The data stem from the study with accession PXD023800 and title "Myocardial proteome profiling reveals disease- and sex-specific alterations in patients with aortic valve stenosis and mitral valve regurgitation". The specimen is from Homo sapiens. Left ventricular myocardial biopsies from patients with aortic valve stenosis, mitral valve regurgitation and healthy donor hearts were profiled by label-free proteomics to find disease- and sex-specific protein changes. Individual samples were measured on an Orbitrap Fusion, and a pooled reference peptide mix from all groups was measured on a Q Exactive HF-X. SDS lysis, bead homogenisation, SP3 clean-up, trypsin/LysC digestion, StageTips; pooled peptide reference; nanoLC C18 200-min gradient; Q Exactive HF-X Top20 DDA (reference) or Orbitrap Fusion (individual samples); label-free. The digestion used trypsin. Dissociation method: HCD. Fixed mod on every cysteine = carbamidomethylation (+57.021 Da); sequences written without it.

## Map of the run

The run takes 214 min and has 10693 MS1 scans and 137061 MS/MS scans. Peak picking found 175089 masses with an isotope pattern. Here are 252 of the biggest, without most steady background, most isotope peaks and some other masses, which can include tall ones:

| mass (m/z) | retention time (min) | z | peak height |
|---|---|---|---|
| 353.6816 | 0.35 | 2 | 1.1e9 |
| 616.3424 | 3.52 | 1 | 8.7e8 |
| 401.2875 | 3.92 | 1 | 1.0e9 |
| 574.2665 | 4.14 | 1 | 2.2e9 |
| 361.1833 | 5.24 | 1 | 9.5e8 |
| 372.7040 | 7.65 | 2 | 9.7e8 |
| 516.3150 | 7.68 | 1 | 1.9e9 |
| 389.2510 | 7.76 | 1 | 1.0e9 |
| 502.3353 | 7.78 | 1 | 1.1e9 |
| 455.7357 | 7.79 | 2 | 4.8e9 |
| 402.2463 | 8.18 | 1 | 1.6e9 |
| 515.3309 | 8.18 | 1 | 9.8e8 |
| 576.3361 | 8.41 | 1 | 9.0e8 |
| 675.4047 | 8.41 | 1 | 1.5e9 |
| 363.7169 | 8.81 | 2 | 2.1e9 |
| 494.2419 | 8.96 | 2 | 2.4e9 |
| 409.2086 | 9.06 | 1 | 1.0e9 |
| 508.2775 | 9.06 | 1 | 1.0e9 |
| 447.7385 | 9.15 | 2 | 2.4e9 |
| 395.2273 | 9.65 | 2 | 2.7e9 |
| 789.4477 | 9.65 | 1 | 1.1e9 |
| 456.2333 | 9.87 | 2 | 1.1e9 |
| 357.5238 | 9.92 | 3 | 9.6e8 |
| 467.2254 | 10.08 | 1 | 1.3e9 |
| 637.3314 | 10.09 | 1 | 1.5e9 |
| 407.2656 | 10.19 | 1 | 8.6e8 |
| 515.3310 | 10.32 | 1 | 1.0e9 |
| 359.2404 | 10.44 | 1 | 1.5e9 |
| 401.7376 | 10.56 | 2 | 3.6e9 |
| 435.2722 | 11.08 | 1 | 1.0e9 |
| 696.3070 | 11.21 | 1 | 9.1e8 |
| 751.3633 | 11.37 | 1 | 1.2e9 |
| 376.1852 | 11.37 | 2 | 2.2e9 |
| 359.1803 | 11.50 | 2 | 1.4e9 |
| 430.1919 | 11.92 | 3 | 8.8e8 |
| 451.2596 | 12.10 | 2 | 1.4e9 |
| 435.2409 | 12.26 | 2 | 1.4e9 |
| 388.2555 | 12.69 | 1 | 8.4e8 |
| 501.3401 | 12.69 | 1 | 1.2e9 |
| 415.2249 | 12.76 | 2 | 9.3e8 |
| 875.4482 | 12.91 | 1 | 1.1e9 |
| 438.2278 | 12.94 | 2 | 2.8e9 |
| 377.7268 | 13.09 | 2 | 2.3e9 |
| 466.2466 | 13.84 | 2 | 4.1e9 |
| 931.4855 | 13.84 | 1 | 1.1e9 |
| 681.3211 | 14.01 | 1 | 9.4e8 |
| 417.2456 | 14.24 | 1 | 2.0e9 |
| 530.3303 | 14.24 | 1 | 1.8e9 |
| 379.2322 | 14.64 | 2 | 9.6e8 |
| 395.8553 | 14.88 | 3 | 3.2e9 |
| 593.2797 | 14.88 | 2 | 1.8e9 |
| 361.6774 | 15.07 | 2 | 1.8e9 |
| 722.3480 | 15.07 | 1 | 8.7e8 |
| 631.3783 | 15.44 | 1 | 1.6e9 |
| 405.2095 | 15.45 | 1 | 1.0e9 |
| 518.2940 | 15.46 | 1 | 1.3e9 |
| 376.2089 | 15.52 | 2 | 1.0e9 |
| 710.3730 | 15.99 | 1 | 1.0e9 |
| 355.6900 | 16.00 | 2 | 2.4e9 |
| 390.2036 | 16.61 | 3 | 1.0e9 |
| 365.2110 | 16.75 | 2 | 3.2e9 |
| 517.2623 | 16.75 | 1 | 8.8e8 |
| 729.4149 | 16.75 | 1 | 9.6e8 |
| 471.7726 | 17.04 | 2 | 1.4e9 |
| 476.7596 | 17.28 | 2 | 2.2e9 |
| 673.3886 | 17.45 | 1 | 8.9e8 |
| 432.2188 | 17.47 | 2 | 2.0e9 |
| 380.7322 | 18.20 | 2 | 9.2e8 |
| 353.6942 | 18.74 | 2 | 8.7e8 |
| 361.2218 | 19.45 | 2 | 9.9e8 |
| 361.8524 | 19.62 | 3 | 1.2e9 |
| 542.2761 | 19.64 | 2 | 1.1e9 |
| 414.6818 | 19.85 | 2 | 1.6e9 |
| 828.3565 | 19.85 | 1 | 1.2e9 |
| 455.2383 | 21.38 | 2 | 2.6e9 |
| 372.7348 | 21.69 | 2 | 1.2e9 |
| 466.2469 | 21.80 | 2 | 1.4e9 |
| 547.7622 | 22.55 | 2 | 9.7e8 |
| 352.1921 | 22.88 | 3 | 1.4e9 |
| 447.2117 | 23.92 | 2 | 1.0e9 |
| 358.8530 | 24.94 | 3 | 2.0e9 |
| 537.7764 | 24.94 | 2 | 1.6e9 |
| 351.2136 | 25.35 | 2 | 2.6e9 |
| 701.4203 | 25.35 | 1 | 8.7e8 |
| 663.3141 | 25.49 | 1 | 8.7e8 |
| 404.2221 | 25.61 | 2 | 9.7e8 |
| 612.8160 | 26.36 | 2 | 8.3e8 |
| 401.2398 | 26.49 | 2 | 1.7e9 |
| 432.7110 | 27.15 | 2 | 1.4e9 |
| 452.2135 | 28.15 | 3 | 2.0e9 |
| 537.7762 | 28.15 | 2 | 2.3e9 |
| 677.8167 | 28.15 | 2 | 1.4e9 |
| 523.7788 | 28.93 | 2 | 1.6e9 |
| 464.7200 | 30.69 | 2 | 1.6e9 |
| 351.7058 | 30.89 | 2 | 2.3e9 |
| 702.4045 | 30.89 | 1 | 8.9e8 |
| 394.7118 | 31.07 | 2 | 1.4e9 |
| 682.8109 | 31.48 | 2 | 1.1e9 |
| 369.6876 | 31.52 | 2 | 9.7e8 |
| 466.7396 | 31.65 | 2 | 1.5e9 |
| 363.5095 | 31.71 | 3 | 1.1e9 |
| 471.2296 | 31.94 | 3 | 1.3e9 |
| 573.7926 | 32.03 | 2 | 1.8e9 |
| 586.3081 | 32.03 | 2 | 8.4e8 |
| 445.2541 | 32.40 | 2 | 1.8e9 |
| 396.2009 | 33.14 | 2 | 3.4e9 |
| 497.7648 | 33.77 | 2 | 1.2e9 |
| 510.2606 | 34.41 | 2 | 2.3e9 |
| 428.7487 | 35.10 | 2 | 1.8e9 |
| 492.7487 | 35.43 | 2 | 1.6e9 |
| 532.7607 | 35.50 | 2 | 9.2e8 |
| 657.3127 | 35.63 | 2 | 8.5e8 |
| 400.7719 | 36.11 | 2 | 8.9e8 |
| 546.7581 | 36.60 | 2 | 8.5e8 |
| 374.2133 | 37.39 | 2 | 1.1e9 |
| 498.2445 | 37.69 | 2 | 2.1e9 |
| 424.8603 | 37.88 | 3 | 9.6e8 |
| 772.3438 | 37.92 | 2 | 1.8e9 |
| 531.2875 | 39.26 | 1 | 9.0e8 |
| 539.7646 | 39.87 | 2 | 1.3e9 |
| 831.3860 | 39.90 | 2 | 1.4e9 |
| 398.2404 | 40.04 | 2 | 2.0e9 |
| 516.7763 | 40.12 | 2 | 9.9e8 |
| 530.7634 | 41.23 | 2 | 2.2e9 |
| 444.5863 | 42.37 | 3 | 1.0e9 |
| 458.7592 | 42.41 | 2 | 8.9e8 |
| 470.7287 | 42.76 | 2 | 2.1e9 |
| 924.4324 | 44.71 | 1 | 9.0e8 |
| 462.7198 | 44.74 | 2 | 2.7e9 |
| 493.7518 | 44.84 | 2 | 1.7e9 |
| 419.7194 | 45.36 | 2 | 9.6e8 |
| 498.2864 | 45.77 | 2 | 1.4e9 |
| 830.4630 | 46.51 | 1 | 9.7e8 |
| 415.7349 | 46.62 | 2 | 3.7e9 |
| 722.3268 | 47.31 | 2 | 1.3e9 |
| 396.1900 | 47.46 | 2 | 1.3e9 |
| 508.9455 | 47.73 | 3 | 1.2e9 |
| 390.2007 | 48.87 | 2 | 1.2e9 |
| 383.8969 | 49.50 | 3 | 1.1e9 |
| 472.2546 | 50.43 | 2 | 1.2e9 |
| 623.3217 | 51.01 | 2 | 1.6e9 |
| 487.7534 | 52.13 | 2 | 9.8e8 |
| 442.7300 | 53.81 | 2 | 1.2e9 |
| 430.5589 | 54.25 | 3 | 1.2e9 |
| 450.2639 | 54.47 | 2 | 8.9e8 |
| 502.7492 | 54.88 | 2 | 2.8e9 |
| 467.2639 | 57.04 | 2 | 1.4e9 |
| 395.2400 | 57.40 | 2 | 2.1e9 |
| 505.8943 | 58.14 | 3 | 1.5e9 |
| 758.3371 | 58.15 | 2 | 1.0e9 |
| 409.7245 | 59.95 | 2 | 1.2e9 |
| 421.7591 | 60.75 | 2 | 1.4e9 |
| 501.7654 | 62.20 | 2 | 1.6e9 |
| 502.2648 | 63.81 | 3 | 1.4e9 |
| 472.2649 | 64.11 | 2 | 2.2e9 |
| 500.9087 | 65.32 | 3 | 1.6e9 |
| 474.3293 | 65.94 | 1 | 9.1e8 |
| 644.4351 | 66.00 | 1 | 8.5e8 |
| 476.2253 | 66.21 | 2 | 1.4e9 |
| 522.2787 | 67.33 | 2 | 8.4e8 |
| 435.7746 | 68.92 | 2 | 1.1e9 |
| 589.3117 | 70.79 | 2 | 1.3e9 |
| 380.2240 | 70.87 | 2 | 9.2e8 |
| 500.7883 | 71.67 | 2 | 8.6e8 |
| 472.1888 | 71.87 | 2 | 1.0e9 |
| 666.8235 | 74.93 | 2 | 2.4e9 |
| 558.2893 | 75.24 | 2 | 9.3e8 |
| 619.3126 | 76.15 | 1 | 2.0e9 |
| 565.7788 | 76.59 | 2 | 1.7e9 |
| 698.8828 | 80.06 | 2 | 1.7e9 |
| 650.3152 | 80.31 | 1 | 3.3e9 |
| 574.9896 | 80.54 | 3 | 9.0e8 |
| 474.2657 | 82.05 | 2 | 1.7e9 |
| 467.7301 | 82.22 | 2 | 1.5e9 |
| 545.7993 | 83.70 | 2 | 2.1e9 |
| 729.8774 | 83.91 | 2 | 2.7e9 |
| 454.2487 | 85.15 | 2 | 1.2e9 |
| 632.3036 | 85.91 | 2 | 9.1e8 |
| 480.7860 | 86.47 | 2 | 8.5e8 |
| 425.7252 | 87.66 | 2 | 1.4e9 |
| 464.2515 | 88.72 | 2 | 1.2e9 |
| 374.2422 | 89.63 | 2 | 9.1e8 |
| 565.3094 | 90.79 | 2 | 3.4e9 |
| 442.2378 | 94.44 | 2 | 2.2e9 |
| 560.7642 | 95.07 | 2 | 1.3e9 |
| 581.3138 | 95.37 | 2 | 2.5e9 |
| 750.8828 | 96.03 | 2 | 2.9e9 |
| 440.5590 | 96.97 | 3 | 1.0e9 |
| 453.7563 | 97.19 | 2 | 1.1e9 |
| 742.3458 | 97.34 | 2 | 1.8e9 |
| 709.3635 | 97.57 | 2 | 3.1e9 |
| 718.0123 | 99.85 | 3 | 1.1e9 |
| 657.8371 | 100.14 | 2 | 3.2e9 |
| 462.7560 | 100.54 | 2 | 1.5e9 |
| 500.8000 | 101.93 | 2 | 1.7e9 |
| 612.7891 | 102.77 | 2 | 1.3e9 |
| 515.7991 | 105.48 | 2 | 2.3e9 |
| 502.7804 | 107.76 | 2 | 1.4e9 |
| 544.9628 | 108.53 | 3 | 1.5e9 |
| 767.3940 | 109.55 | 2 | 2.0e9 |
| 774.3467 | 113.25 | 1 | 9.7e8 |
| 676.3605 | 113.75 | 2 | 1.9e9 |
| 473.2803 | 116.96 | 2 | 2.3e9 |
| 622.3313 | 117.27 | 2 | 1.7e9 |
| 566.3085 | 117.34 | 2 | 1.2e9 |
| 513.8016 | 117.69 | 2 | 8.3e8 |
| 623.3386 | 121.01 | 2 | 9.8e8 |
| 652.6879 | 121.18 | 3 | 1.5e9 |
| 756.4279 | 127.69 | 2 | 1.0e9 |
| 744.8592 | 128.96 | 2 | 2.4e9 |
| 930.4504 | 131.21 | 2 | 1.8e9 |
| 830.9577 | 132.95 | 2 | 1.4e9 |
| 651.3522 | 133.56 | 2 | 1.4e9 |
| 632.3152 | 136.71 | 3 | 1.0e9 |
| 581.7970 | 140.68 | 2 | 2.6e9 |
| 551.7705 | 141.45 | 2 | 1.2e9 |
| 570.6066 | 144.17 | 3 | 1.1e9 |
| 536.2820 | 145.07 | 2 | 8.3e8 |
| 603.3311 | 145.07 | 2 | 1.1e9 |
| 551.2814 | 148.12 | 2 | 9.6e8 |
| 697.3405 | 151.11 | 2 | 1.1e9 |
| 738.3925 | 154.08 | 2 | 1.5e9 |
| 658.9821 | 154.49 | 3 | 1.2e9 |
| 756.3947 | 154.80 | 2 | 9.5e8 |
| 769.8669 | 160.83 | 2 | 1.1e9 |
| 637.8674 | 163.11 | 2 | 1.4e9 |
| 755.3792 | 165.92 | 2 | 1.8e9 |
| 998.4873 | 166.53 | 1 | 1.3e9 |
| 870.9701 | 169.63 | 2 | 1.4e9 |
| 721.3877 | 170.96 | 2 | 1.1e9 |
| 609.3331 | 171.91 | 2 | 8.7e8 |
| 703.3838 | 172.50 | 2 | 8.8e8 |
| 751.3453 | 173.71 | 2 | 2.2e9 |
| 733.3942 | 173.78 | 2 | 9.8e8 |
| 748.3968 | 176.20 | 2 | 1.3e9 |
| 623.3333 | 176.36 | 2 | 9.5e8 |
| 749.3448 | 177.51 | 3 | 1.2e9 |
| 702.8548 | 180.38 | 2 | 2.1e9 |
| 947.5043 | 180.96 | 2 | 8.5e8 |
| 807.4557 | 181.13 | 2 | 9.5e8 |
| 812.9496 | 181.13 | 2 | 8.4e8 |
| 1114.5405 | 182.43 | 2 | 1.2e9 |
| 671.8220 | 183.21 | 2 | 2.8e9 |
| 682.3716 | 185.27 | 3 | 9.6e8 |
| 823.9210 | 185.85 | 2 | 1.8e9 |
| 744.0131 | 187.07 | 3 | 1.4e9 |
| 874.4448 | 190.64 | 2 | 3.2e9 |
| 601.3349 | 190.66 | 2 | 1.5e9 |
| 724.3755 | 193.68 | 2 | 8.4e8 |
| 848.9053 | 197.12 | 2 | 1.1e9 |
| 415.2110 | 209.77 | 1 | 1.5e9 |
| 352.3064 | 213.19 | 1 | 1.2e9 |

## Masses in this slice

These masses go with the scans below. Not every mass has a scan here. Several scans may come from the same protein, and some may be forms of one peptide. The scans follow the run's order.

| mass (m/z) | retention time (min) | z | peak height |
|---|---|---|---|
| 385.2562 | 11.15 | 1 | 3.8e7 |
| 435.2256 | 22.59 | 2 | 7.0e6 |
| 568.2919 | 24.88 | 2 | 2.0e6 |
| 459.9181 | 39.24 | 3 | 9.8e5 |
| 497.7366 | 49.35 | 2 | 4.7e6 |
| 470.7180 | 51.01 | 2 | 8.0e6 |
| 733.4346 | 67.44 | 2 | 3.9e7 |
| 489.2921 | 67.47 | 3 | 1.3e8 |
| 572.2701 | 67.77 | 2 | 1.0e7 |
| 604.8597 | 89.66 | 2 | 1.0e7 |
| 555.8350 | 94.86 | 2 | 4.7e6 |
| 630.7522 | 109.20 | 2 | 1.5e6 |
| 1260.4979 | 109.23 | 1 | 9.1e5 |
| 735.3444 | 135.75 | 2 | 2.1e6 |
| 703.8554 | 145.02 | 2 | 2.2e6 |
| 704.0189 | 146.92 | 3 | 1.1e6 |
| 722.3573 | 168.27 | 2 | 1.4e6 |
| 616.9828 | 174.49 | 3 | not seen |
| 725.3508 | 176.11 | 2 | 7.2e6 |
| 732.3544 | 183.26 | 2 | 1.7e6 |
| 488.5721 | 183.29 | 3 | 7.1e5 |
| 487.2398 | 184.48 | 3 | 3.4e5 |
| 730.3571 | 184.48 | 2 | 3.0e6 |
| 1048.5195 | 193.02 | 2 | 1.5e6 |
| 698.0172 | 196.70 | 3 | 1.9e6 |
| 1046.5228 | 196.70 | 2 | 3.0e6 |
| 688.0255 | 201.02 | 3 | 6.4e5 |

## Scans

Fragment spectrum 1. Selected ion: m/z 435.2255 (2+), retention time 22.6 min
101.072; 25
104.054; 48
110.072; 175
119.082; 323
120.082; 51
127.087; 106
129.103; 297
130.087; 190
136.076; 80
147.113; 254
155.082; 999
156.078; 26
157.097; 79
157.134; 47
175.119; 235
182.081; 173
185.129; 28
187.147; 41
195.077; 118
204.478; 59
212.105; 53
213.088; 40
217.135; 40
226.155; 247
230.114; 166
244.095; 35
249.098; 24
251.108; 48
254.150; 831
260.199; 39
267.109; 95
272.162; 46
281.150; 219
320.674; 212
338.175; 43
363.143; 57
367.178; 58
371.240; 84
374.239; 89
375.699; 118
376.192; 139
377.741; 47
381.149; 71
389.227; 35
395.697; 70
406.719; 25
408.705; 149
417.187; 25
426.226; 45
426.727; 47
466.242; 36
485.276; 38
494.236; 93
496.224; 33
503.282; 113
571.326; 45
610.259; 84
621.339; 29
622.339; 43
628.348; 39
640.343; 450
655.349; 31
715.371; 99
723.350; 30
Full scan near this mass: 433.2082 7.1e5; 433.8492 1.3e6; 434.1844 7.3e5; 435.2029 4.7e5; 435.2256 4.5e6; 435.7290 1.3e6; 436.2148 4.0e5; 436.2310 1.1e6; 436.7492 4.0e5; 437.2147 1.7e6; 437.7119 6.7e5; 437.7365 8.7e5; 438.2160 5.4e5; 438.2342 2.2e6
Assigned peaks: 147.11 [y(1) +K] | 260.20 [y(2) +I] | 374.24 [y(3) +N] | 503.28 [y(4) +E] | 640.34 [y(5) +H] | 320.67 [y(5)++] | 230.11 [b(2) +TQ] | 367.18 [b(3) +H] | 496.22 [b(4) +E] | 610.26 [b(5) +N] | 723.35 [b(6) +I] | 129.10 [y(1)-H2O] | 130.09 [y(1)-NH3] | 485.28 [y(4)-H2O] | 622.34 [y(5)-H2O] | 375.70 [y(6)-H2O++] | 376.19 [y(6)-NH3++] | 212.11 [b(2)-H2O] | 213.09 [b(2)-NH3] | 426.23 [p-H2O++] | 494.24 [HENI internal] | 101.07 [immonium Q] | 110.07 [immonium H] | 426.73 [p-H2O++ isotope]
Best candidate: TQHENIK
Estimated probability: 0.90
From: Spectrin beta chain, non-erythrocytic 1 (SPTBN1, Q01082)

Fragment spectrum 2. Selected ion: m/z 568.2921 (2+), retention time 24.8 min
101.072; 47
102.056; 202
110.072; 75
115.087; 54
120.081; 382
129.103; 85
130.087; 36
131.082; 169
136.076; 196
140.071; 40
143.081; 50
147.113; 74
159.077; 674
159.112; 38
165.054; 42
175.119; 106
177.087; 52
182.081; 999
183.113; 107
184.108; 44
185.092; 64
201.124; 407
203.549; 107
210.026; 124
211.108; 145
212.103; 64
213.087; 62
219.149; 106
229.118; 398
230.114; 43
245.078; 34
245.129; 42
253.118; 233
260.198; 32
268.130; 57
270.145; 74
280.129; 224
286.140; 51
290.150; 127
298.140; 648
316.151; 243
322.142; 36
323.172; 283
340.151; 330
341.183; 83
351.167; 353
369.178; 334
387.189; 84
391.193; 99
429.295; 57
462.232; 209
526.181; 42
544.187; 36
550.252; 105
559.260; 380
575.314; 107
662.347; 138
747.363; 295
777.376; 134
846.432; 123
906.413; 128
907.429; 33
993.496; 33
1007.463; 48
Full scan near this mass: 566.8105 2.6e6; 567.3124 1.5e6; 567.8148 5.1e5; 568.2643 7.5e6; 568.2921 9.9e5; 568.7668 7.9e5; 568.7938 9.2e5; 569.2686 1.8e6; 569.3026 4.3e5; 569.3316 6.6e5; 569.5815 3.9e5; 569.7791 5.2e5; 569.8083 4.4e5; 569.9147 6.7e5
Assigned peaks: 147.11 [y(1) +K] | 747.36 [y(6)] | 846.43 [y(7) +V] | 993.50 [y(8) +F] | 143.08 [b(2) +AA] | 290.15 [b(3) +F] | 129.10 [y(1)-H2O] | 130.09 [y(1)-NH3] | 115.09 [a(2)] | 101.07 [immonium Q] | 102.06 [immonium E] | 120.08 [immonium F]
Best candidate: AAFVSEQQQK
Estimated probability: 0.90
From: Integrin alpha-3 (ITGA3, P26006)

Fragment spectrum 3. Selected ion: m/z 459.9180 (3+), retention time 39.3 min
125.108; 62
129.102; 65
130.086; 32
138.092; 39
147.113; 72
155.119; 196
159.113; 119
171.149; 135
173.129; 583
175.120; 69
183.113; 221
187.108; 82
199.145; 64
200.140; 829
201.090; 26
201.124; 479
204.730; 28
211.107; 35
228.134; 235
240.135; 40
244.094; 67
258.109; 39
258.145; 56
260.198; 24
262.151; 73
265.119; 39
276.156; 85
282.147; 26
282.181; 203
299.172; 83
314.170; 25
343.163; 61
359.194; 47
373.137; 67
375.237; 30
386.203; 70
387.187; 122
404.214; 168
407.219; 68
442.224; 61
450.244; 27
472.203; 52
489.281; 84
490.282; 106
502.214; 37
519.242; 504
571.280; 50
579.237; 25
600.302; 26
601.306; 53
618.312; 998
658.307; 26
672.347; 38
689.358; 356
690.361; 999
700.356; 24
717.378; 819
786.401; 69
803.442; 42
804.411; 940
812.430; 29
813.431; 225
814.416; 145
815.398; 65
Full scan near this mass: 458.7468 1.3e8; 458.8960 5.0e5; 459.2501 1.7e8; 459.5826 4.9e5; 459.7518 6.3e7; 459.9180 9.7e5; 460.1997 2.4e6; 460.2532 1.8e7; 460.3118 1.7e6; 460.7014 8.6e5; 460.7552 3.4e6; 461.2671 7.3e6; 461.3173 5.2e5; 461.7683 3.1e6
Assigned peaks: no assignments
Best candidate: no confident match
Several fragments fit a peptide of similar m/z: LSVVDQEK, charge 2, m/z 459.25; its peaks: 147.11 [y(1)] | 201.12 [b(2)] | 276.16 [y(2)] | 404.21 [y(3)] | 519.24 [y(4)] | 618.31 [y(5)] | 717.38 [y(6)] | 804.41 [y(7)]

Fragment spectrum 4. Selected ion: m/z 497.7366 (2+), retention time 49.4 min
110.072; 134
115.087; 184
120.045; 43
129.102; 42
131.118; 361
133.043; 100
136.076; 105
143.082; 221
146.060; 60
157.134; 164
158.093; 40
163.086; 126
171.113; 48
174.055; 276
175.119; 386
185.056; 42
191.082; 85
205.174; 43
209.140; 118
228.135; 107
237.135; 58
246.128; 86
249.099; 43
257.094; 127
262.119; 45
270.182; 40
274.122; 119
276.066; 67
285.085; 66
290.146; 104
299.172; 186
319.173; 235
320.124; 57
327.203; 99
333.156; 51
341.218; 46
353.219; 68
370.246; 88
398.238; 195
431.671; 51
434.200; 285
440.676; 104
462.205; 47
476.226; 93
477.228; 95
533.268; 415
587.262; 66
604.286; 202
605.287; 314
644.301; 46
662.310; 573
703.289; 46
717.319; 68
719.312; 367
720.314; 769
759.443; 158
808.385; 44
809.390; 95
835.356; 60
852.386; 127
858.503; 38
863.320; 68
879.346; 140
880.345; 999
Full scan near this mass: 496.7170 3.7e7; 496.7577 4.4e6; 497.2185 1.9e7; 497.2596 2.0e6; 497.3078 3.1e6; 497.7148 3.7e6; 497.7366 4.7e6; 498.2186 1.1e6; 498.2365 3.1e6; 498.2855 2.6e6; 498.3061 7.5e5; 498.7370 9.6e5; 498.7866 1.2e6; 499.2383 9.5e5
Assigned peaks: 175.12 [y(1) +R] | 319.17 [y(3) +SG] | 434.20 [y(4) +D] | 533.27 [y(5) +V] | 662.31 [y(6) +E] | 852.39 [y(7) +W[Trp->Kynurenin]] | 143.08 [b(2) +AA] | 333.16 [b(3) +W[Trp->Kynurenin]] | 158.09 [y(1)-NH3] | 644.30 [y(6)-H2O] | 835.36 [y(7)-NH3] | 115.09 [a(2)]
Best candidate: AAW[Trp->Kynurenin]EVDSGR
Estimated probability: 0.90
From: Medium-chain specific acyl-CoA dehydrogenase, mitochondrial (ACADM, P11310)

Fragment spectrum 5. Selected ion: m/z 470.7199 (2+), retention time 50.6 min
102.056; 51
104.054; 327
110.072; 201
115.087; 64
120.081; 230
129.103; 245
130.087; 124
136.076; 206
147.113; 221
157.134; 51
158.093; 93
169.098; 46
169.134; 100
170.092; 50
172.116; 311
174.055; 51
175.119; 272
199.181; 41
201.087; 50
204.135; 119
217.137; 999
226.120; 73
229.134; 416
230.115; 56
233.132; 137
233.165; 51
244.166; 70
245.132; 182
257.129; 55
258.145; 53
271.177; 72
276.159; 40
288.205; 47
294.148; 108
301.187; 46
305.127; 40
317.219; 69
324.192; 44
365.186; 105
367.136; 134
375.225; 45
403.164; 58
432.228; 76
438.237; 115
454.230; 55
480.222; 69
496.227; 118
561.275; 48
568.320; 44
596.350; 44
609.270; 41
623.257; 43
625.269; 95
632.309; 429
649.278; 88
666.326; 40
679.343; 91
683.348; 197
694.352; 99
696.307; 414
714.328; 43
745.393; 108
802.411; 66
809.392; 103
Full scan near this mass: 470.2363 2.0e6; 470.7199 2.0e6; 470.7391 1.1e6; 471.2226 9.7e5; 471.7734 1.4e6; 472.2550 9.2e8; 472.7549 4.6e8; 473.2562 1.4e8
Assigned peaks: 147.11 [y(1) +K] | 294.15 [y(2) +M[Oxidation]] | 365.19 [y(3) +A] | 496.23 [y(4) +M] | 625.27 [y(5) +E] | 696.31 [y(6) +A] | 809.39 [y(7) +L] | 245.13 [b(2) +ML] | 129.10 [y(1)-H2O] | 130.09 [y(1)-NH3] | 301.19 [y(3)-CH4SO] | 432.23 [y(4)-CH4SO] | 561.28 [y(5)-CH4SO] | 632.31 [y(6)-CH4SO] | 745.39 [y(7)-CH4SO] | 217.14 [a(2)] | 403.16 [AEMA internal] | 102.06 [immonium E] | 104.05 [immonium M]
Best candidate: MLAEMAM[Oxidation]K
Estimated probability: 0.98
From: Medium-chain specific acyl-CoA dehydrogenase, mitochondrial (ACADM, P11310)

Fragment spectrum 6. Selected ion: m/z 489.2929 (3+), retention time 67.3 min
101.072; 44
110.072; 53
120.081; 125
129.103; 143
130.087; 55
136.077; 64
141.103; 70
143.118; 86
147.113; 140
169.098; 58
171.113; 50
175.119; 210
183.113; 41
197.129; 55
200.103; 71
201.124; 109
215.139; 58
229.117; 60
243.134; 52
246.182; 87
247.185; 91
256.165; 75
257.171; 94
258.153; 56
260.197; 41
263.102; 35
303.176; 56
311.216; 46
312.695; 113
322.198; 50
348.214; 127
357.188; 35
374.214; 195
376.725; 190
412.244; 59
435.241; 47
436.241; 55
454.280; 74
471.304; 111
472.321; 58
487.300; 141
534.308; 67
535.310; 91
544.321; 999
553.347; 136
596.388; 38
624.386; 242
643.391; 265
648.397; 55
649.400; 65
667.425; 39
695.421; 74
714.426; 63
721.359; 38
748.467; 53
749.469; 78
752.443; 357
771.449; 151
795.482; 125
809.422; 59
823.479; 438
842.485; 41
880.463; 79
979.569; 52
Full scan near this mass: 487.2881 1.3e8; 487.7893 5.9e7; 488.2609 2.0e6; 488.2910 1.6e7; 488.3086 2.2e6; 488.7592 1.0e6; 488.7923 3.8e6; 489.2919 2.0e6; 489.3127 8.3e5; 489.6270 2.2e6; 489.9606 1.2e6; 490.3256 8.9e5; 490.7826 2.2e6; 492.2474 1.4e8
Assigned peaks: 175.12 [y(1) +R] | 303.18 [y(2) +Q] | 374.21 [y(3) +A] | 487.30 [y(4) +L] | 544.32 [y(5) +G] | 643.39 [y(6) +V] | 322.20 [y(6)++] | 714.43 [y(7) +A] | 771.45 [y(8) +G] | 842.49 [y(9) +A] | 258.15 [b(2) +TR] | 454.28 [b(4) +PV] | 553.35 [b(5) +V] | 624.39 [b(6) +A] | 312.70 [b(6)++] | 695.42 [b(7) +A] | 348.21 [b(7)++] | 752.44 [b(8) +G] | 376.73 [b(8)++] | 823.48 [b(9) +A] | 412.24 [b(9)++] | 979.57 [b(11) +VG] | 357.19 [y(3)-NH3] | 596.39 [a(6)] | 667.43 [a(7)] | 795.48 [a(9)] | 143.12 [VA-CO internal] | 171.11 [VA internal] | 197.13 [PV internal] | 200.10 [AQ internal] | 101.07 [immonium Q]
Best candidate: TRPVVAAGAVGLAQR
Estimated probability: 0.99
From: Medium-chain specific acyl-CoA dehydrogenase, mitochondrial (ACADM, P11310)

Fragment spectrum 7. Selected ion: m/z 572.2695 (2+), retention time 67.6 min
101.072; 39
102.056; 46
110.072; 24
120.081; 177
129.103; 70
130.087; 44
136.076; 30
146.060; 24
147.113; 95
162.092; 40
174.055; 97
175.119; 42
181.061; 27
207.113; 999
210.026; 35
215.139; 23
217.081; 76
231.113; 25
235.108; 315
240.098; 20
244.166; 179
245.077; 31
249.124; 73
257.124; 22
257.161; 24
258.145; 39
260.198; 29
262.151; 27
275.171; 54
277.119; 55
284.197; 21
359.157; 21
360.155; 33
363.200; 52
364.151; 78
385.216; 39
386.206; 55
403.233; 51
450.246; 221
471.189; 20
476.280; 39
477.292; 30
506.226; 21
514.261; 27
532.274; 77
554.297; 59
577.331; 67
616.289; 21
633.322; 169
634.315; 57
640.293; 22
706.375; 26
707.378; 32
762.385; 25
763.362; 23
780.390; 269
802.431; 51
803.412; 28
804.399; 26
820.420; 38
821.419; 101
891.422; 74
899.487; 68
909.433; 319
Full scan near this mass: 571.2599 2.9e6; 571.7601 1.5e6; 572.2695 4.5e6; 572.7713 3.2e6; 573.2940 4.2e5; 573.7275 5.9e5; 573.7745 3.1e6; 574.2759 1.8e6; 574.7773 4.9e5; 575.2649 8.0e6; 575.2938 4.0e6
Assigned peaks: 147.11 [y(1) +K] | 275.17 [y(2) +Q] | 403.23 [y(3) +Q] | 532.27 [y(4) +E] | 633.32 [y(5) +T] | 780.39 [y(6) +F] | 909.43 [y(7) +E] | 235.11 [b(2) +SF] | 364.15 [b(3) +E] | 129.10 [y(1)-H2O] | 130.09 [y(1)-NH3] | 257.16 [y(2)-H2O] | 258.15 [y(2)-NH3] | 386.21 [y(3)-NH3] | 514.26 [y(4)-H2O] | 616.29 [y(5)-NH3] | 762.39 [y(6)-H2O] | 763.36 [y(6)-NH3] | 891.42 [y(7)-H2O] | 207.11 [a(2)] | 231.11 [FT-H2O internal] | 249.12 [FT internal] | 257.12 [QQ internal] | 277.12 [FE internal] | 359.16 [TEQ internal] | 506.23 [FTEQ internal] | 101.07 [immonium Q] | 102.06 [immonium E] | 120.08 [immonium F]
Best candidate: SFEFTEQQK
Estimated probability: 0.99
From: Medium-chain specific acyl-CoA dehydrogenase, mitochondrial (ACADM, P11310)

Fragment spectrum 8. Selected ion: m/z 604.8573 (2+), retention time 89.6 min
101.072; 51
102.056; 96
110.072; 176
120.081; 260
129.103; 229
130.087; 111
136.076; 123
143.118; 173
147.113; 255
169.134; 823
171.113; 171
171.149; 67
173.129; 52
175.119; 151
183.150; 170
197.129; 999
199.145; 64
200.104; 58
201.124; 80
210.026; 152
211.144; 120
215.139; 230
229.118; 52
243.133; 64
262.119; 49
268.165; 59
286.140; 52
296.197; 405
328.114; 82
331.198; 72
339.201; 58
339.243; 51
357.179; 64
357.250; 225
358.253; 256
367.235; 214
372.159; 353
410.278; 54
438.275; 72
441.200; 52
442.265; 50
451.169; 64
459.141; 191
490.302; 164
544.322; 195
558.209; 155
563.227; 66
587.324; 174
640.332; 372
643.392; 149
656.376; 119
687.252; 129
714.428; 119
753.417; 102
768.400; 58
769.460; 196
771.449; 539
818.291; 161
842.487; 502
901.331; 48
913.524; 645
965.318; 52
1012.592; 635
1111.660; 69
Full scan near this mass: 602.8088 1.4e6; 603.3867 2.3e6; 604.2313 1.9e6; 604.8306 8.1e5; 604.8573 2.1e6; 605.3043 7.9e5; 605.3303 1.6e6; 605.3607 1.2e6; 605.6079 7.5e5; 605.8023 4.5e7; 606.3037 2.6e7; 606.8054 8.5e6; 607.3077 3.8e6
Compared with scan 6, the neutral mass is about 257.16 Da lighter. Shared peaks include scan 6's y(1), y(5), y(6), y(7), y(8) and y(9). Shifted by that mass: that scan's b(4) to 197.13 (b(2) here), b(5) to 296.20 (b(3) here), b(6) to 367.24 (b(4) here), b(7) to 438.28 (b(5) here).
Assigned peaks: 175.12 [y(1) +R] | 544.32 [y(5)] | 643.39 [y(6) +V] | 714.43 [y(7) +A] | 771.45 [y(8) +G] | 842.49 [y(9) +A] | 913.52 [y(10) +A] | 1012.59 [y(11) +V] | 1111.66 [y(12) +V] | 197.13 [b(2) +PV] | 296.20 [b(3) +V] | 367.24 [b(4) +A] | 438.28 [b(5) +A] | 169.13 [a(2)] | 410.28 [a(5)] | 143.12 [VA-CO internal] | 171.11 [VA internal] | 171.15 [VV-CO internal] | 199.15 [VV internal] | 200.10 [AQ internal] | 101.07 [immonium Q]
Best candidate: PVVAAGAVGLAQR
Estimated probability: 0.99
From: Medium-chain specific acyl-CoA dehydrogenase, mitochondrial (ACADM, P11310)

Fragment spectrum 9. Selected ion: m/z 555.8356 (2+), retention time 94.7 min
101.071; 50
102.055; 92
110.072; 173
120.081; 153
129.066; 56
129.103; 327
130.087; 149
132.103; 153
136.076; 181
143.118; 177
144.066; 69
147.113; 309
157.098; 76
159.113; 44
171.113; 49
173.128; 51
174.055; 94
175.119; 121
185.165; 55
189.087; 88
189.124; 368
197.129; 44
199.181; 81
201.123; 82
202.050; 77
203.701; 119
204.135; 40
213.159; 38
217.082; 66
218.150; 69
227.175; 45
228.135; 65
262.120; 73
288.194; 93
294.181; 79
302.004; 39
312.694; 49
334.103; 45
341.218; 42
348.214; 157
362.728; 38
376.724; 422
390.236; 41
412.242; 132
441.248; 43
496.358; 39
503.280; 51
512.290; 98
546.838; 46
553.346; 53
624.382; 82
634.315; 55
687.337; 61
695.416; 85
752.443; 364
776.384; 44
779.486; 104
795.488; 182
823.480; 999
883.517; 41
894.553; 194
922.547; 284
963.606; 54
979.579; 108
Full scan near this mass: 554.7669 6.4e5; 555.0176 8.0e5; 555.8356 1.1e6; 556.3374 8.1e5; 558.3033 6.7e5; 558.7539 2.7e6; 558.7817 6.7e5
Relative to scan 6, this peptide measures about 355.20 Da lighter. Recurring here: that scan's b(6), b(6)++, b(7), b(7)++, b(8), b(8)++, b(9) and b(9)++. Shifted by that mass: scan 6's y(4) to 132.10 (y(1) here), y(5) to 189.12 (y(2) here), y(6) to 288.19 (y(3) here).
Assigned peaks: 132.10 [y(1) +L] | 189.12 [y(2) +G] | 288.19 [y(3) +V] | 553.35 [b(5)] | 624.38 [b(6) +A] | 312.69 [b(6)++] | 695.42 [b(7) +A] | 348.21 [b(7)++] | 752.44 [b(8) +G] | 376.72 [b(8)++] | 823.48 [b(9) +A] | 412.24 [b(9)++] | 922.55 [b(10) +V] | 171.11 [y(2)-H2O] | 341.22 [y(4)-H2O] | 795.49 [a(9)] | 894.55 [a(10)] | 101.07 [AG-CO internal] | 129.07 [AG internal] | 129.10 [VG-CO internal] | 157.10 [VG internal] | 197.13 [PV internal] | 228.14 [GAV internal]
Best candidate: TRPVVAAGAVGL
Estimated probability: 0.99
From: Medium-chain specific acyl-CoA dehydrogenase, mitochondrial (ACADM, P11310)

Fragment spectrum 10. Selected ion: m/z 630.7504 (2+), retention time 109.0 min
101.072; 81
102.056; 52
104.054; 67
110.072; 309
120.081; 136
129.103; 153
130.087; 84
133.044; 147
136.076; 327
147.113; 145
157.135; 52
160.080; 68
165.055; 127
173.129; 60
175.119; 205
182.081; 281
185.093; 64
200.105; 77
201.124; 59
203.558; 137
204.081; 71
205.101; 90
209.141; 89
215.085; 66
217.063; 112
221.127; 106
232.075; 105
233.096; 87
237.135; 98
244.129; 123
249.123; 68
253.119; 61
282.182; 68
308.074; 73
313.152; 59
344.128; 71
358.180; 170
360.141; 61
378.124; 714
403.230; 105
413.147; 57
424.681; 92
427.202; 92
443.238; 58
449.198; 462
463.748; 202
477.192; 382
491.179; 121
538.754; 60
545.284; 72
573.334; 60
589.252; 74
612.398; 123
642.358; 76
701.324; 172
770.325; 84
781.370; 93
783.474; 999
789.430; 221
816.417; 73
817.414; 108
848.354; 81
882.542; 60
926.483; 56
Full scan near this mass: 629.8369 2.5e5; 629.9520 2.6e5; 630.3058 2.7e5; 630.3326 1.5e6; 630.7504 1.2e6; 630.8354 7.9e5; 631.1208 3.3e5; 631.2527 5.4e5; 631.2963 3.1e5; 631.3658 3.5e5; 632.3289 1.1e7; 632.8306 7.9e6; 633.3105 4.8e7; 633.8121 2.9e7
Assigned peaks: 182.08 [y(1) +Y] | 253.12 [y(2) +A] | 413.15 [y(3) +C] | 770.33 [y(6) +PLM[Oxidation]] | 233.10 [b(2) +MT] | 491.18 [b(4) +EE] | 701.32 [b(6) +PL] | 848.35 [b(7) +M[Oxidation]] | 215.09 [b(2)-H2O] | 344.13 [b(3)-H2O] | 205.10 [a(2)] | 102.06 [immonium E] | 104.05 [immonium M] | 133.04 [immonium C(cam)] | 136.08 [immonium Y]
Best candidate: MTEEPLM[Oxidation]CAY
Estimated probability: 0.98
From: Medium-chain specific acyl-CoA dehydrogenase, mitochondrial (ACADM, P11310)

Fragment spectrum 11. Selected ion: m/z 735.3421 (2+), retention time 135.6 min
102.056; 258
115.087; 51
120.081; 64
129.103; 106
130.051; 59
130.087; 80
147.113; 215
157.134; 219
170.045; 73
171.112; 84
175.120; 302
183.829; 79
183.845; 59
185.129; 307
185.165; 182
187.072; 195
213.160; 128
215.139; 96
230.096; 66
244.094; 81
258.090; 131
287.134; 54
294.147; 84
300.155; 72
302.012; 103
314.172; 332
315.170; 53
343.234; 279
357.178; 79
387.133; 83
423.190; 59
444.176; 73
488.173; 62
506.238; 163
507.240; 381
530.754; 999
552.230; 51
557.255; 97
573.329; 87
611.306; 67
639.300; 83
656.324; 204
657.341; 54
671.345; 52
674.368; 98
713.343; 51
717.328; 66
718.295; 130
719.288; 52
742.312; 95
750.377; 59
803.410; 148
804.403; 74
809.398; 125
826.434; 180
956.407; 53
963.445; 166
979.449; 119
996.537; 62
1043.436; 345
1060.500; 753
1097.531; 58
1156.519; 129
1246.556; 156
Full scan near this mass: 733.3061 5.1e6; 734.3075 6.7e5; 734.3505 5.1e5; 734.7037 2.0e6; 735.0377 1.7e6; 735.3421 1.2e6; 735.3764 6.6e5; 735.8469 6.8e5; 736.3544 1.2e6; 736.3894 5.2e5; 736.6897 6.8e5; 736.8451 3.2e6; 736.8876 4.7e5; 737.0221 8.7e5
Assigned peaks: 147.11 [y(1) +K] | 294.15 [y(2) +M[Oxidation]] | 423.19 [y(3) +E] | 552.23 [y(4) +E] | 742.31 [y(5) +W[Trp->Kynurenin]] | 956.41 [y(7) +DV] | 1043.44 [y(8) +S] | 1156.52 [y(9) +I] | 185.13 [b(2) +LA] | 314.17 [b(3) +E] | 129.10 [y(1)-H2O] | 130.09 [y(1)-NH3] | 611.31 [b(6)-H2O] | 157.13 [a(2)] | 102.06 [immonium E]
Best candidate: LAEISDVW[Trp->Kynurenin]EEM[Oxidation]K
Estimated probability: 0.90
From: Spectrin beta chain, non-erythrocytic 1 (SPTBN1, Q01082)

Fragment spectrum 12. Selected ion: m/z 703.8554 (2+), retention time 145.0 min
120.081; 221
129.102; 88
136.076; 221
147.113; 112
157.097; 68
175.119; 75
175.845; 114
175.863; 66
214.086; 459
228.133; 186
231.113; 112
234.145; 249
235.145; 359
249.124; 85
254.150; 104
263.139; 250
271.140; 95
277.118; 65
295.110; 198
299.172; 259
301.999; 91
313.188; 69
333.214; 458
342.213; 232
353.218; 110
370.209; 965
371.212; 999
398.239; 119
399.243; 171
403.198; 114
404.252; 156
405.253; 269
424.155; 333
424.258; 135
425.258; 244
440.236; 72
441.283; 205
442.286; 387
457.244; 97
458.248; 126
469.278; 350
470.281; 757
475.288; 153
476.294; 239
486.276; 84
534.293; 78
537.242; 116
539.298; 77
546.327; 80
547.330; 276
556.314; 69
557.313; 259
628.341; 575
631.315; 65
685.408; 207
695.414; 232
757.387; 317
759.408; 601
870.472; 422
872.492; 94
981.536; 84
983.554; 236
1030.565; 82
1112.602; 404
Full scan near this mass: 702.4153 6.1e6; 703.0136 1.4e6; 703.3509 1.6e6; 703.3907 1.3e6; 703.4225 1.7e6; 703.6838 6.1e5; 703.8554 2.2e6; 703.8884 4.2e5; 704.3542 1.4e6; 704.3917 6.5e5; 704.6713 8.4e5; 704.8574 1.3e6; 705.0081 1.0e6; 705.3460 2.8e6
Assigned peaks: 175.12 [y(1) +R] | 628.34 [y(5)] | 757.39 [y(6) +E] | 870.47 [y(7) +L] | 983.55 [y(8) +L] | 1112.60 [y(9) +E] | 295.11 [b(2) +FM[Oxidation]] | 424.16 [b(3) +E] | 537.24 [b(4) +L] | 231.11 [b(2)-CH4SO] | 120.08 [immonium F]
Best candidate: FM[Oxidation]ELLEPLNER
Estimated probability: 0.99
From: Spectrin beta chain, non-erythrocytic 1 (SPTBN1, Q01082)

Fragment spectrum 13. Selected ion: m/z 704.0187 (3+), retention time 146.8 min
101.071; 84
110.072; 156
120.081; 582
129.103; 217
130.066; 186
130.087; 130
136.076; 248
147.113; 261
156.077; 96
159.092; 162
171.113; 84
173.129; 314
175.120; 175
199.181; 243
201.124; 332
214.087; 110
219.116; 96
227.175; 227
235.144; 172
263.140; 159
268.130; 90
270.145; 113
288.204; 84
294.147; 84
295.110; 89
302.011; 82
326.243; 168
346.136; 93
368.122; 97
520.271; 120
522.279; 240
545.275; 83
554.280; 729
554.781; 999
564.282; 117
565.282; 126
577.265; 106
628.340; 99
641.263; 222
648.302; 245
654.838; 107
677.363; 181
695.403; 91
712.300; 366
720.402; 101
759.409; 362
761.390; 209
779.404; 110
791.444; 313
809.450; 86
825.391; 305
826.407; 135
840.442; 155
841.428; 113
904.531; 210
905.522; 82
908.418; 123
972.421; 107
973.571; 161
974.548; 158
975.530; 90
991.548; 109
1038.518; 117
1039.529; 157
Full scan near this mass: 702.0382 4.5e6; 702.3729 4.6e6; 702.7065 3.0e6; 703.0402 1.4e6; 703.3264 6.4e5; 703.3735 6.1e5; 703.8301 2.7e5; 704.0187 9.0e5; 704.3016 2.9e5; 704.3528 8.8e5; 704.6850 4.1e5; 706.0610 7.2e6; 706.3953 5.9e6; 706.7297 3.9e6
Assigned peaks: 147.11 [y(1) +K] | 641.26 [y(5)] | 712.30 [y(6) +A] | 825.39 [y(7) +L] | 972.42 [y(8) +M[Oxidation]] | 227.18 [b(2) +LL] | 326.24 [b(3) +V] | 720.40 [b(6) +EHQ] | 791.44 [b(7) +A] | 904.53 [b(8) +I] | 991.55 [b(9) +S] | 129.10 [y(1)-H2O] | 130.09 [y(1)-NH3] | 908.42 [y(8)-CH4SO] | 199.18 [a(2)] | 101.07 [immonium Q] | 110.07 [immonium H] | 120.08 [immonium F]
Best candidate: LLVEHQAISFM[Oxidation]LAEM[Dioxidation]AMK
Estimated probability: 0.60
Other contenders: LLVEHQAISFM[Oxidation]LAEMAM[Dioxidation]K, probability 0.30
Positional isomers that this scan does not fully resolve.
From: Medium-chain specific acyl-CoA dehydrogenase, mitochondrial (ACADM, P11310)

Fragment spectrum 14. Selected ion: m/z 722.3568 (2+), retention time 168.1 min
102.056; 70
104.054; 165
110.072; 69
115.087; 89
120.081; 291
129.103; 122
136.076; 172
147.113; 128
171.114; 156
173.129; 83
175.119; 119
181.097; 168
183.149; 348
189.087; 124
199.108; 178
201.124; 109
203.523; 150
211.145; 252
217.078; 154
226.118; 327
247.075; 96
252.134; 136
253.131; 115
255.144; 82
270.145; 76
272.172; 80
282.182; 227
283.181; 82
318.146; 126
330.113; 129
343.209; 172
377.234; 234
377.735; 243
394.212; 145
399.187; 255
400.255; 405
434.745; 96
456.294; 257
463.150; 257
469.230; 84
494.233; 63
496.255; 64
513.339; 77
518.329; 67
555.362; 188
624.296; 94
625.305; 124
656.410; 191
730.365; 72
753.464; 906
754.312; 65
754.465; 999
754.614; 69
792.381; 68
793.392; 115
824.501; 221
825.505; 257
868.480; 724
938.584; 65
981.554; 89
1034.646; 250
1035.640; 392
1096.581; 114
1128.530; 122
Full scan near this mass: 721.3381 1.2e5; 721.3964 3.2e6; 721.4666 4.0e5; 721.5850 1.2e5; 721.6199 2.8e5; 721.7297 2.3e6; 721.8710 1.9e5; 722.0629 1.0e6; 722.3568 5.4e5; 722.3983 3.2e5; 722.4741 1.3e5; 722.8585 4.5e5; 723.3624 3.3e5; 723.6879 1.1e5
Assigned peaks: 147.11 [y(1) +K] | 400.26 [y(4) +PGV] | 513.34 [y(5) +L] | 868.48 [y(8) +PEE] | 434.75 [y(8)++] | 981.55 [y(9) +L] | 1096.58 [y(10) +D] | 217.08 [b(2) +DT] | 463.15 [b(4) +MD] | 129.10 [y(1)-H2O] | 330.11 [b(3)-H2O] | 189.09 [a(2)] | 469.23 [LPEE internal] | 102.06 [immonium E] | 104.05 [immonium M]
Best candidate: DTMDLPEELPGVK
Estimated probability: 0.99
From: Methylmalonyl-CoA mutase, mitochondrial (MMUT, P22033)

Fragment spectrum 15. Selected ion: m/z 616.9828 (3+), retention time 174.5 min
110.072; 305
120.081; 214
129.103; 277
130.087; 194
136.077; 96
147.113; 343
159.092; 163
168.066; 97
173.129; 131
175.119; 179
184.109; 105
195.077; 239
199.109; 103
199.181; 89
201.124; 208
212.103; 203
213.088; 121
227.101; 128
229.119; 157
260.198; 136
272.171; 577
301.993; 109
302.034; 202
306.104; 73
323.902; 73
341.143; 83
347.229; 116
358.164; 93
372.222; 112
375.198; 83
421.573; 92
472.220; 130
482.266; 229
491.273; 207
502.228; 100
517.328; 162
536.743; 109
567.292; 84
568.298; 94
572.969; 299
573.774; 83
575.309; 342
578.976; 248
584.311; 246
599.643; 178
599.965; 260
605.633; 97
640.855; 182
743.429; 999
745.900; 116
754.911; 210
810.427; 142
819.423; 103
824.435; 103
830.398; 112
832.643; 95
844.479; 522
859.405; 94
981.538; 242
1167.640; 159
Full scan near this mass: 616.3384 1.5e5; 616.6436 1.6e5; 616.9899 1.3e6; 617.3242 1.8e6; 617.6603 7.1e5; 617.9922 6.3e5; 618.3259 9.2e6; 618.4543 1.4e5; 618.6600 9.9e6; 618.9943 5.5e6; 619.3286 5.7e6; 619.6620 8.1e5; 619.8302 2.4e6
Assigned peaks: 147.11 [y(1) +K] | 260.20 [y(2) +I] | 347.23 [y(3) +S] | 743.43 [y(7)] | 372.22 [y(7)++] | 844.48 [y(8) +T] | 981.54 [y(9) +H] | 491.27 [y(9)++] | 584.31 [y(10)++ +W] | 640.86 [y(11)++ +I] | 754.91 [y(13)++ +DL] | 578.98 [y(15)+++ +PE] | 212.10 [b(2) +NP] | 341.14 [b(3) +E] | 129.10 [y(1)-H2O] | 130.09 [y(1)-NH3] | 482.27 [y(9)-H2O++] | 575.31 [y(10)-H2O++] | 745.90 [y(13)-H2O++] | 810.43 [y(14)-H2O++] | 195.08 [b(2)-NH3] | 184.11 [a(2)] | 173.13 [IS-CO internal] | 199.11 [TP internal] | 201.12 [IS internal] | 227.10 [PE internal] | 229.12 [DL internal] | 358.16 [EDL internal] | 568.30 [PEDLI internal] | 110.07 [immonium H] | 159.09 [immonium W]
Best candidate: NPEDLIWHTPEGISIK
Estimated probability: 0.90
From: Methylmalonyl-CoA mutase, mitochondrial (MMUT, P22033)

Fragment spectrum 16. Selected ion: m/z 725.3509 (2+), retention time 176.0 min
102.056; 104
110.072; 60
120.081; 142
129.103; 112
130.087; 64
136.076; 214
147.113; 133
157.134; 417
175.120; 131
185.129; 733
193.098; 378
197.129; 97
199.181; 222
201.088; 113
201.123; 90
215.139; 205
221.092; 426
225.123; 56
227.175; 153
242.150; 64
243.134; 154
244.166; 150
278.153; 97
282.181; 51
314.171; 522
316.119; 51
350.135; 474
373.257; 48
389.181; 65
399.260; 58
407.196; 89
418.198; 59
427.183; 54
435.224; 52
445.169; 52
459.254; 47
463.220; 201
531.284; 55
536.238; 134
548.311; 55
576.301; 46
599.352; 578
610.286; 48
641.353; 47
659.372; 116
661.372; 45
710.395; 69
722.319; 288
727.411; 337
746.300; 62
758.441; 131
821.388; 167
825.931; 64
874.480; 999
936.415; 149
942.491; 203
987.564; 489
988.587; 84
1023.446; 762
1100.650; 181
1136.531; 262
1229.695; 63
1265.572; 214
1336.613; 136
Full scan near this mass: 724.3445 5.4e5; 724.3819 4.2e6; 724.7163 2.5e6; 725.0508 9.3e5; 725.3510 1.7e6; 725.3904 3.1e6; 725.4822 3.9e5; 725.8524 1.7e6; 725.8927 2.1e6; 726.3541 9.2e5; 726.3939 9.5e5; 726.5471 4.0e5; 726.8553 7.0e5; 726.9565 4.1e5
Against scan 11, this peptide measures about 19.98 Da lighter. Shared peaks include scan 11's b(2), b(3) and y(1). Moved by the same mass: that scan's y(5) to 722.32, y(7) to 936.42, y(8) to 1023.45, y(9) to 1136.53.
Assigned peaks: 147.11 [y(1) +K] | 278.15 [y(2) +M] | 407.20 [y(3) +E] | 536.24 [y(4) +E] | 722.32 [y(5) +W] | 821.39 [y(6) +V] | 936.42 [y(7) +D] | 1023.45 [y(8) +S] | 1136.53 [y(9) +I] | 1265.57 [y(10) +E] | 1336.61 [y(11) +A] | 185.13 [b(2) +LA] | 314.17 [b(3) +E] | 129.10 [y(1)-H2O] | 130.09 [y(1)-NH3] | 157.13 [a(2)] | 445.17 [WEE internal] | 102.06 [immonium E]
Best candidate: LAEISDVWEEMK
Estimated probability: 0.99
From: Spectrin beta chain, non-erythrocytic 1 (SPTBN1, Q01082)
Probable second peptide in the scan: GYELLFQPEVVR, charge 2, m/z 725.39; its peaks: 175.12 [y(1)] | 221.09 [b(2)] | 350.14 [b(3)] | 373.26 [y(3)] | 463.22 [b(4)] | 576.30 [b(5)] | 599.35 [y(5)] | 727.41 [y(6)] | 874.48 [y(7)] | 987.56 [y(8)] | 1100.65 [y(9)] | 1229.70 [y(10)]

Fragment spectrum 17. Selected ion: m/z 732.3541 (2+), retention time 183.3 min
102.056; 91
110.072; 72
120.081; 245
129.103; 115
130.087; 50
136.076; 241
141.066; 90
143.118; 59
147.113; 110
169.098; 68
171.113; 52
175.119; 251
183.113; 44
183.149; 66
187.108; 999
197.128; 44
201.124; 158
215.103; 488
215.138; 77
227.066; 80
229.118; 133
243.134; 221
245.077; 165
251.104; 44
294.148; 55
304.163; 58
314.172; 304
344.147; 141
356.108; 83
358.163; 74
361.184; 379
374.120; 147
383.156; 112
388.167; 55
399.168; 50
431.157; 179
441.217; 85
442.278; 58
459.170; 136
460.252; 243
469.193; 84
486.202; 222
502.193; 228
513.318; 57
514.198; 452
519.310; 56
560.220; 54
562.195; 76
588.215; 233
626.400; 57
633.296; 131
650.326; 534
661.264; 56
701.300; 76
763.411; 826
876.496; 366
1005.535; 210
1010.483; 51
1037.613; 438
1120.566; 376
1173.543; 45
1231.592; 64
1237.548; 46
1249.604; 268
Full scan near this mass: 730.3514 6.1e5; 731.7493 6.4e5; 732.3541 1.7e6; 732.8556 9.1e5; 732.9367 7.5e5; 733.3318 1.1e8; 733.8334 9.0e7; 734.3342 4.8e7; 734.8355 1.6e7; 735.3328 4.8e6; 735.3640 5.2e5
Assigned peaks: 175.12 [y(1) +R] | 304.16 [y(2) +E] | 361.18 [y(3) +G] | 460.25 [y(4) +V] | 650.33 [y(5) +W[Trp->Kynurenin]] | 763.41 [y(6) +L] | 876.50 [y(7) +I] | 1005.54 [y(8) +E] | 1120.57 [y(9) +D] | 1249.60 [y(10) +E] | 215.10 [b(2) +DV] | 344.15 [b(3) +E] | 459.17 [b(4) +D] | 588.22 [b(5) +E] | 701.30 [b(6) +I] | 633.30 [y(5)-NH3] | 1231.59 [y(10)-H2O] | 187.11 [a(2)] | 560.22 [a(5)] | 201.12 [VE-CO internal] | 215.14 [EI-CO internal] | 227.07 [ED-H2O internal] | 229.12 [VE internal] | 243.13 [EI internal] | 245.08 [ED internal] | 356.11 [EDE-H2O internal] | 358.16 [DEI internal] | 374.12 [EDE internal] | 102.06 [immonium E]
Best candidate: DVEDEILW[Trp->Kynurenin]VGER
Estimated probability: 0.90
From: Spectrin beta chain, non-erythrocytic 1 (SPTBN1, Q01082)

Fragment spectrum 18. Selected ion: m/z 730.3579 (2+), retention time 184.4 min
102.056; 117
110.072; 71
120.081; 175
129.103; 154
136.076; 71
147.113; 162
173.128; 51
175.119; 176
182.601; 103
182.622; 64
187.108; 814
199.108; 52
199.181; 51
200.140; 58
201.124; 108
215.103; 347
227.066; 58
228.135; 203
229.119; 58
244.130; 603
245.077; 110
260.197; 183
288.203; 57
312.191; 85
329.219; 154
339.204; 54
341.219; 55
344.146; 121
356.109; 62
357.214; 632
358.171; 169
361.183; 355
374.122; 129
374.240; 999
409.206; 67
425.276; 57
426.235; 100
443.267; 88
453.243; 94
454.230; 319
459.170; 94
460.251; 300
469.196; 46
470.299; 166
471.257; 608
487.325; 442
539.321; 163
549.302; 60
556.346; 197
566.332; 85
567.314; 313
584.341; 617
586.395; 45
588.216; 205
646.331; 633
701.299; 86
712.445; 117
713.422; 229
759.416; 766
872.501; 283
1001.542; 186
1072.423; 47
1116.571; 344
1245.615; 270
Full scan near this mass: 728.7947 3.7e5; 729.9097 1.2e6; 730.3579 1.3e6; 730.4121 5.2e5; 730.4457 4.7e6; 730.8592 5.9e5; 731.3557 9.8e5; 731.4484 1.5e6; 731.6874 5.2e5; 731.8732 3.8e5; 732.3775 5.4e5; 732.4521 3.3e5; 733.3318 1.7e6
Against scan 17, the neutral mass is about 3.99 Da lighter. The peaks in common include that scan's b(2), b(3), b(4), b(5), b(6), y(1), y(3) and y(4). Shifted by that mass: scan 17's y(5) to 646.33, y(6) to 759.42, y(7) to 872.50, y(8) to 1001.54, y(9) to 1116.57.
Assigned peaks: 175.12 [y(1) +R] | 361.18 [y(3) +GE] | 460.25 [y(4) +V] | 646.33 [y(5) +W] | 759.42 [y(6) +L] | 872.50 [y(7) +I] | 1001.54 [y(8) +E] | 1116.57 [y(9) +D] | 1245.62 [y(10) +E] | 215.10 [b(2) +DV] | 344.15 [b(3) +E] | 459.17 [b(4) +D] | 588.22 [b(5) +E] | 701.30 [b(6) +I] | 187.11 [a(2)] | 356.11 [EDE-H2O internal] | 374.12 [EDE internal] | 102.06 [immonium E]
Best candidate: DVEDEILWVGER
Estimated probability: 0.99
From: Spectrin beta chain, non-erythrocytic 1 (SPTBN1, Q01082)

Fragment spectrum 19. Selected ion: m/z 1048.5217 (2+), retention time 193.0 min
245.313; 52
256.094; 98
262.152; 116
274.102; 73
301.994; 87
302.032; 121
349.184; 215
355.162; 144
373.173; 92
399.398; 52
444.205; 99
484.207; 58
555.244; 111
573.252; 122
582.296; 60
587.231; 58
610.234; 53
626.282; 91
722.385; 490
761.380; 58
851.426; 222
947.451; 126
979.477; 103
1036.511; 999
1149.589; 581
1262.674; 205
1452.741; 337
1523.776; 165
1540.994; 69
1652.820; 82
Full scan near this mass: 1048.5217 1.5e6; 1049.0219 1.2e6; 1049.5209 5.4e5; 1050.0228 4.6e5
Assigned peaks: 262.15 [y(2) +SR] | 349.18 [y(3) +S] | 722.39 [y(6) +PYL] | 851.43 [y(7) +E] | 979.48 [y(8) +Q] | 1036.51 [y(9) +G] | 1149.59 [y(10) +L] | 1262.67 [y(11) +L] | 1452.74 [y(12) +W[Trp->Kynurenin]] | 1523.78 [y(13) +A] | 1652.82 [y(14) +E] | 274.10 [b(3) +DAS] | 373.17 [b(4) +V] | 444.21 [b(5) +A] | 573.25 [b(6) +E] | 947.45 [b(9) +AW[Trp->Kynurenin]L] | 256.09 [b(3)-H2O] | 355.16 [b(4)-H2O] | 555.24 [b(6)-H2O] | 626.28 [b(7)-H2O]
Best candidate: DASVAEAW[Trp->Kynurenin]LLGQEPYLSSR
Estimated probability: 0.90
From: Spectrin beta chain, non-erythrocytic 1 (SPTBN1, Q01082)

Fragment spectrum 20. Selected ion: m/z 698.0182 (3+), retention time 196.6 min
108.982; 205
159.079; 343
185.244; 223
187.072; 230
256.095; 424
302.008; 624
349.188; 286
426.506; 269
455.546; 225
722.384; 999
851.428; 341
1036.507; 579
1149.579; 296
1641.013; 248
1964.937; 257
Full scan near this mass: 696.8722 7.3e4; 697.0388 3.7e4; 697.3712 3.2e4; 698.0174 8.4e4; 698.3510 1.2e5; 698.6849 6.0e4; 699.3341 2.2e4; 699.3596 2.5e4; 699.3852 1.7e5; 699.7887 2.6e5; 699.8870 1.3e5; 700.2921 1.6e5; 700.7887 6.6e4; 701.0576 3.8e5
Against scan 19, this peptide measures about 4.00 Da lighter. Shared peaks include scan 19's y(3), y(6), y(7) and y(9).
Assigned peaks: 349.19 [y(3) +SSR] | 722.38 [y(6) +PYL] | 851.43 [y(7) +E] | 1036.51 [y(9) +GQ] | 187.07 [b(2) +DA] | 256.10 [b(3)-H2O] | 159.08 [a(2)]
Best candidate: DASVAEAWLLGQEPYLSSR
Estimated probability: 0.90
From: Spectrin beta chain, non-erythrocytic 1 (SPTBN1, Q01082)

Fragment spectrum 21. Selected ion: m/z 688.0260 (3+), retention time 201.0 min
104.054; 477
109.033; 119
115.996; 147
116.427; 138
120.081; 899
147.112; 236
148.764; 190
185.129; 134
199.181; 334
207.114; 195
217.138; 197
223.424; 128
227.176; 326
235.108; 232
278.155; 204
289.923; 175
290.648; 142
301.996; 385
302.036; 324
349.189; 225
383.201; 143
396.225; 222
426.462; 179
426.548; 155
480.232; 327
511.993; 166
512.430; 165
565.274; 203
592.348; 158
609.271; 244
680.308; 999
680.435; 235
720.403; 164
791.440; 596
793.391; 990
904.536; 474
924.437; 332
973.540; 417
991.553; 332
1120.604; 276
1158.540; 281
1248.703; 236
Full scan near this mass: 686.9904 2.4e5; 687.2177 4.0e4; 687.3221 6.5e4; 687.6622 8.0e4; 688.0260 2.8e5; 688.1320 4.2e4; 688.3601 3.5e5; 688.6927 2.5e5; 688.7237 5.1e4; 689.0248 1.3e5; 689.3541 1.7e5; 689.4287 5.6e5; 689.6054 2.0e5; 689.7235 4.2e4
Assigned peaks: 147.11 [y(1) +K] | 278.16 [y(2) +M] | 349.19 [y(3) +A] | 480.23 [y(4) +M] | 609.27 [y(5) +E] | 680.31 [y(6) +A] | 793.39 [y(7) +L] | 924.44 [y(8) +M] | 1158.54 [y(10) +SF] | 227.18 [b(2) +LL] | 592.35 [b(5) +VEH] | 720.40 [b(6) +Q] | 791.44 [b(7) +A] | 396.23 [b(7)++] | 904.54 [b(8) +I] | 991.55 [b(9) +S] | 973.54 [b(9)-H2O] | 1120.60 [b(10)-H2O] | 199.18 [a(2)] | 185.13 [AI internal] | 207.11 [SF-CO internal] | 235.11 [SF internal] | 104.05 [immonium M] | 120.08 [immonium F]
Best candidate: LLVEHQAISFMLAEMAMK
Estimated probability: 0.99
From: Medium-chain specific acyl-CoA dehydrogenase, mitochondrial (ACADM, P11310)

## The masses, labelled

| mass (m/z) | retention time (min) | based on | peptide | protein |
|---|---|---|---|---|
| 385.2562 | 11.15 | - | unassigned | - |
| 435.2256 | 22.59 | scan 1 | TQHENIK | SPTBN1 |
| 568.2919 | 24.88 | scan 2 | AAFVSEQQQK | ITGA3 |
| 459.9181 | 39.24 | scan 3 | unassigned | - |
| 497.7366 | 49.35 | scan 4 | AAW[Trp->Kynurenin]EVDSGR | ACADM |
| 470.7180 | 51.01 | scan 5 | MLAEMAM[Oxidation]K | ACADM |
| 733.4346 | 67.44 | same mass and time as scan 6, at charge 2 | TRPVVAAGAVGLAQR | ACADM |
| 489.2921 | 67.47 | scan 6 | TRPVVAAGAVGLAQR | ACADM |
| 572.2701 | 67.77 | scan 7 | SFEFTEQQK | ACADM |
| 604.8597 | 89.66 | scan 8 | PVVAAGAVGLAQR | ACADM |
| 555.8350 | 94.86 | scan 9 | TRPVVAAGAVGL | ACADM |
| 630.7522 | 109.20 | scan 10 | MTEEPLM[Oxidation]CAY | ACADM |
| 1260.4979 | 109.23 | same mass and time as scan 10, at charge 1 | MTEEPLM[Oxidation]CAY | ACADM |
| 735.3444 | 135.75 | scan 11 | LAEISDVW[Trp->Kynurenin]EEM[Oxidation]K | SPTBN1 |
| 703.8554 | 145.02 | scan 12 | FM[Oxidation]ELLEPLNER | SPTBN1 |
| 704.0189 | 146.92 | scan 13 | LLVEHQAISFM[Oxidation]LAEM[Dioxidation]AMK (site uncertain) | ACADM |
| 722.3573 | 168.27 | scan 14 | DTMDLPEELPGVK | MMUT |
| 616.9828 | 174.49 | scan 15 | NPEDLIWHTPEGISIK | MMUT |
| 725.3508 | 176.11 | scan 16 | LAEISDVWEEMK | SPTBN1 |
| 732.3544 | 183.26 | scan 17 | DVEDEILW[Trp->Kynurenin]VGER | SPTBN1 |
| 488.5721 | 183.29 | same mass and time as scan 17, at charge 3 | DVEDEILW[Trp->Kynurenin]VGER | SPTBN1 |
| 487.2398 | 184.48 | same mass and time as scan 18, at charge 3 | DVEDEILWVGER | SPTBN1 |
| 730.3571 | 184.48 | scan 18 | DVEDEILWVGER | SPTBN1 |
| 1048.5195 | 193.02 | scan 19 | DASVAEAW[Trp->Kynurenin]LLGQEPYLSSR | SPTBN1 |
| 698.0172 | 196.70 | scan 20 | DASVAEAWLLGQEPYLSSR | SPTBN1 |
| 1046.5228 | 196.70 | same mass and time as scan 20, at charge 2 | DASVAEAWLLGQEPYLSSR | SPTBN1 |
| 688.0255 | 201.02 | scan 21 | LLVEHQAISFMLAEMAMK | ACADM |

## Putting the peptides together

- Scans 1, 11, 12, 16, 17, 18, 19 and 20: 5 peptides of Spectrin beta chain, non-erythrocytic 1 (SPTBN1, Q01082). These scans cover residues 1037-1048, 1102-1108, 1467-1477, 1493-1504 and 2025-2043 of its 2364 residues.
- Scans 4, 5, 6, 7, 8, 9, 10, 13 and 21: 8 peptides of Medium-chain specific acyl-CoA dehydrogenase, mitochondrial (ACADM, P11310). These scans cover residues 38-46, 149-158, 280-294, 312-329 and 340-348 of its 421 residues.
- Scans 14 and 15: 2 peptides of Methylmalonyl-CoA mutase, mitochondrial (MMUT, P22033). These scans cover residues 55-70 and 77-89 of its 750 residues.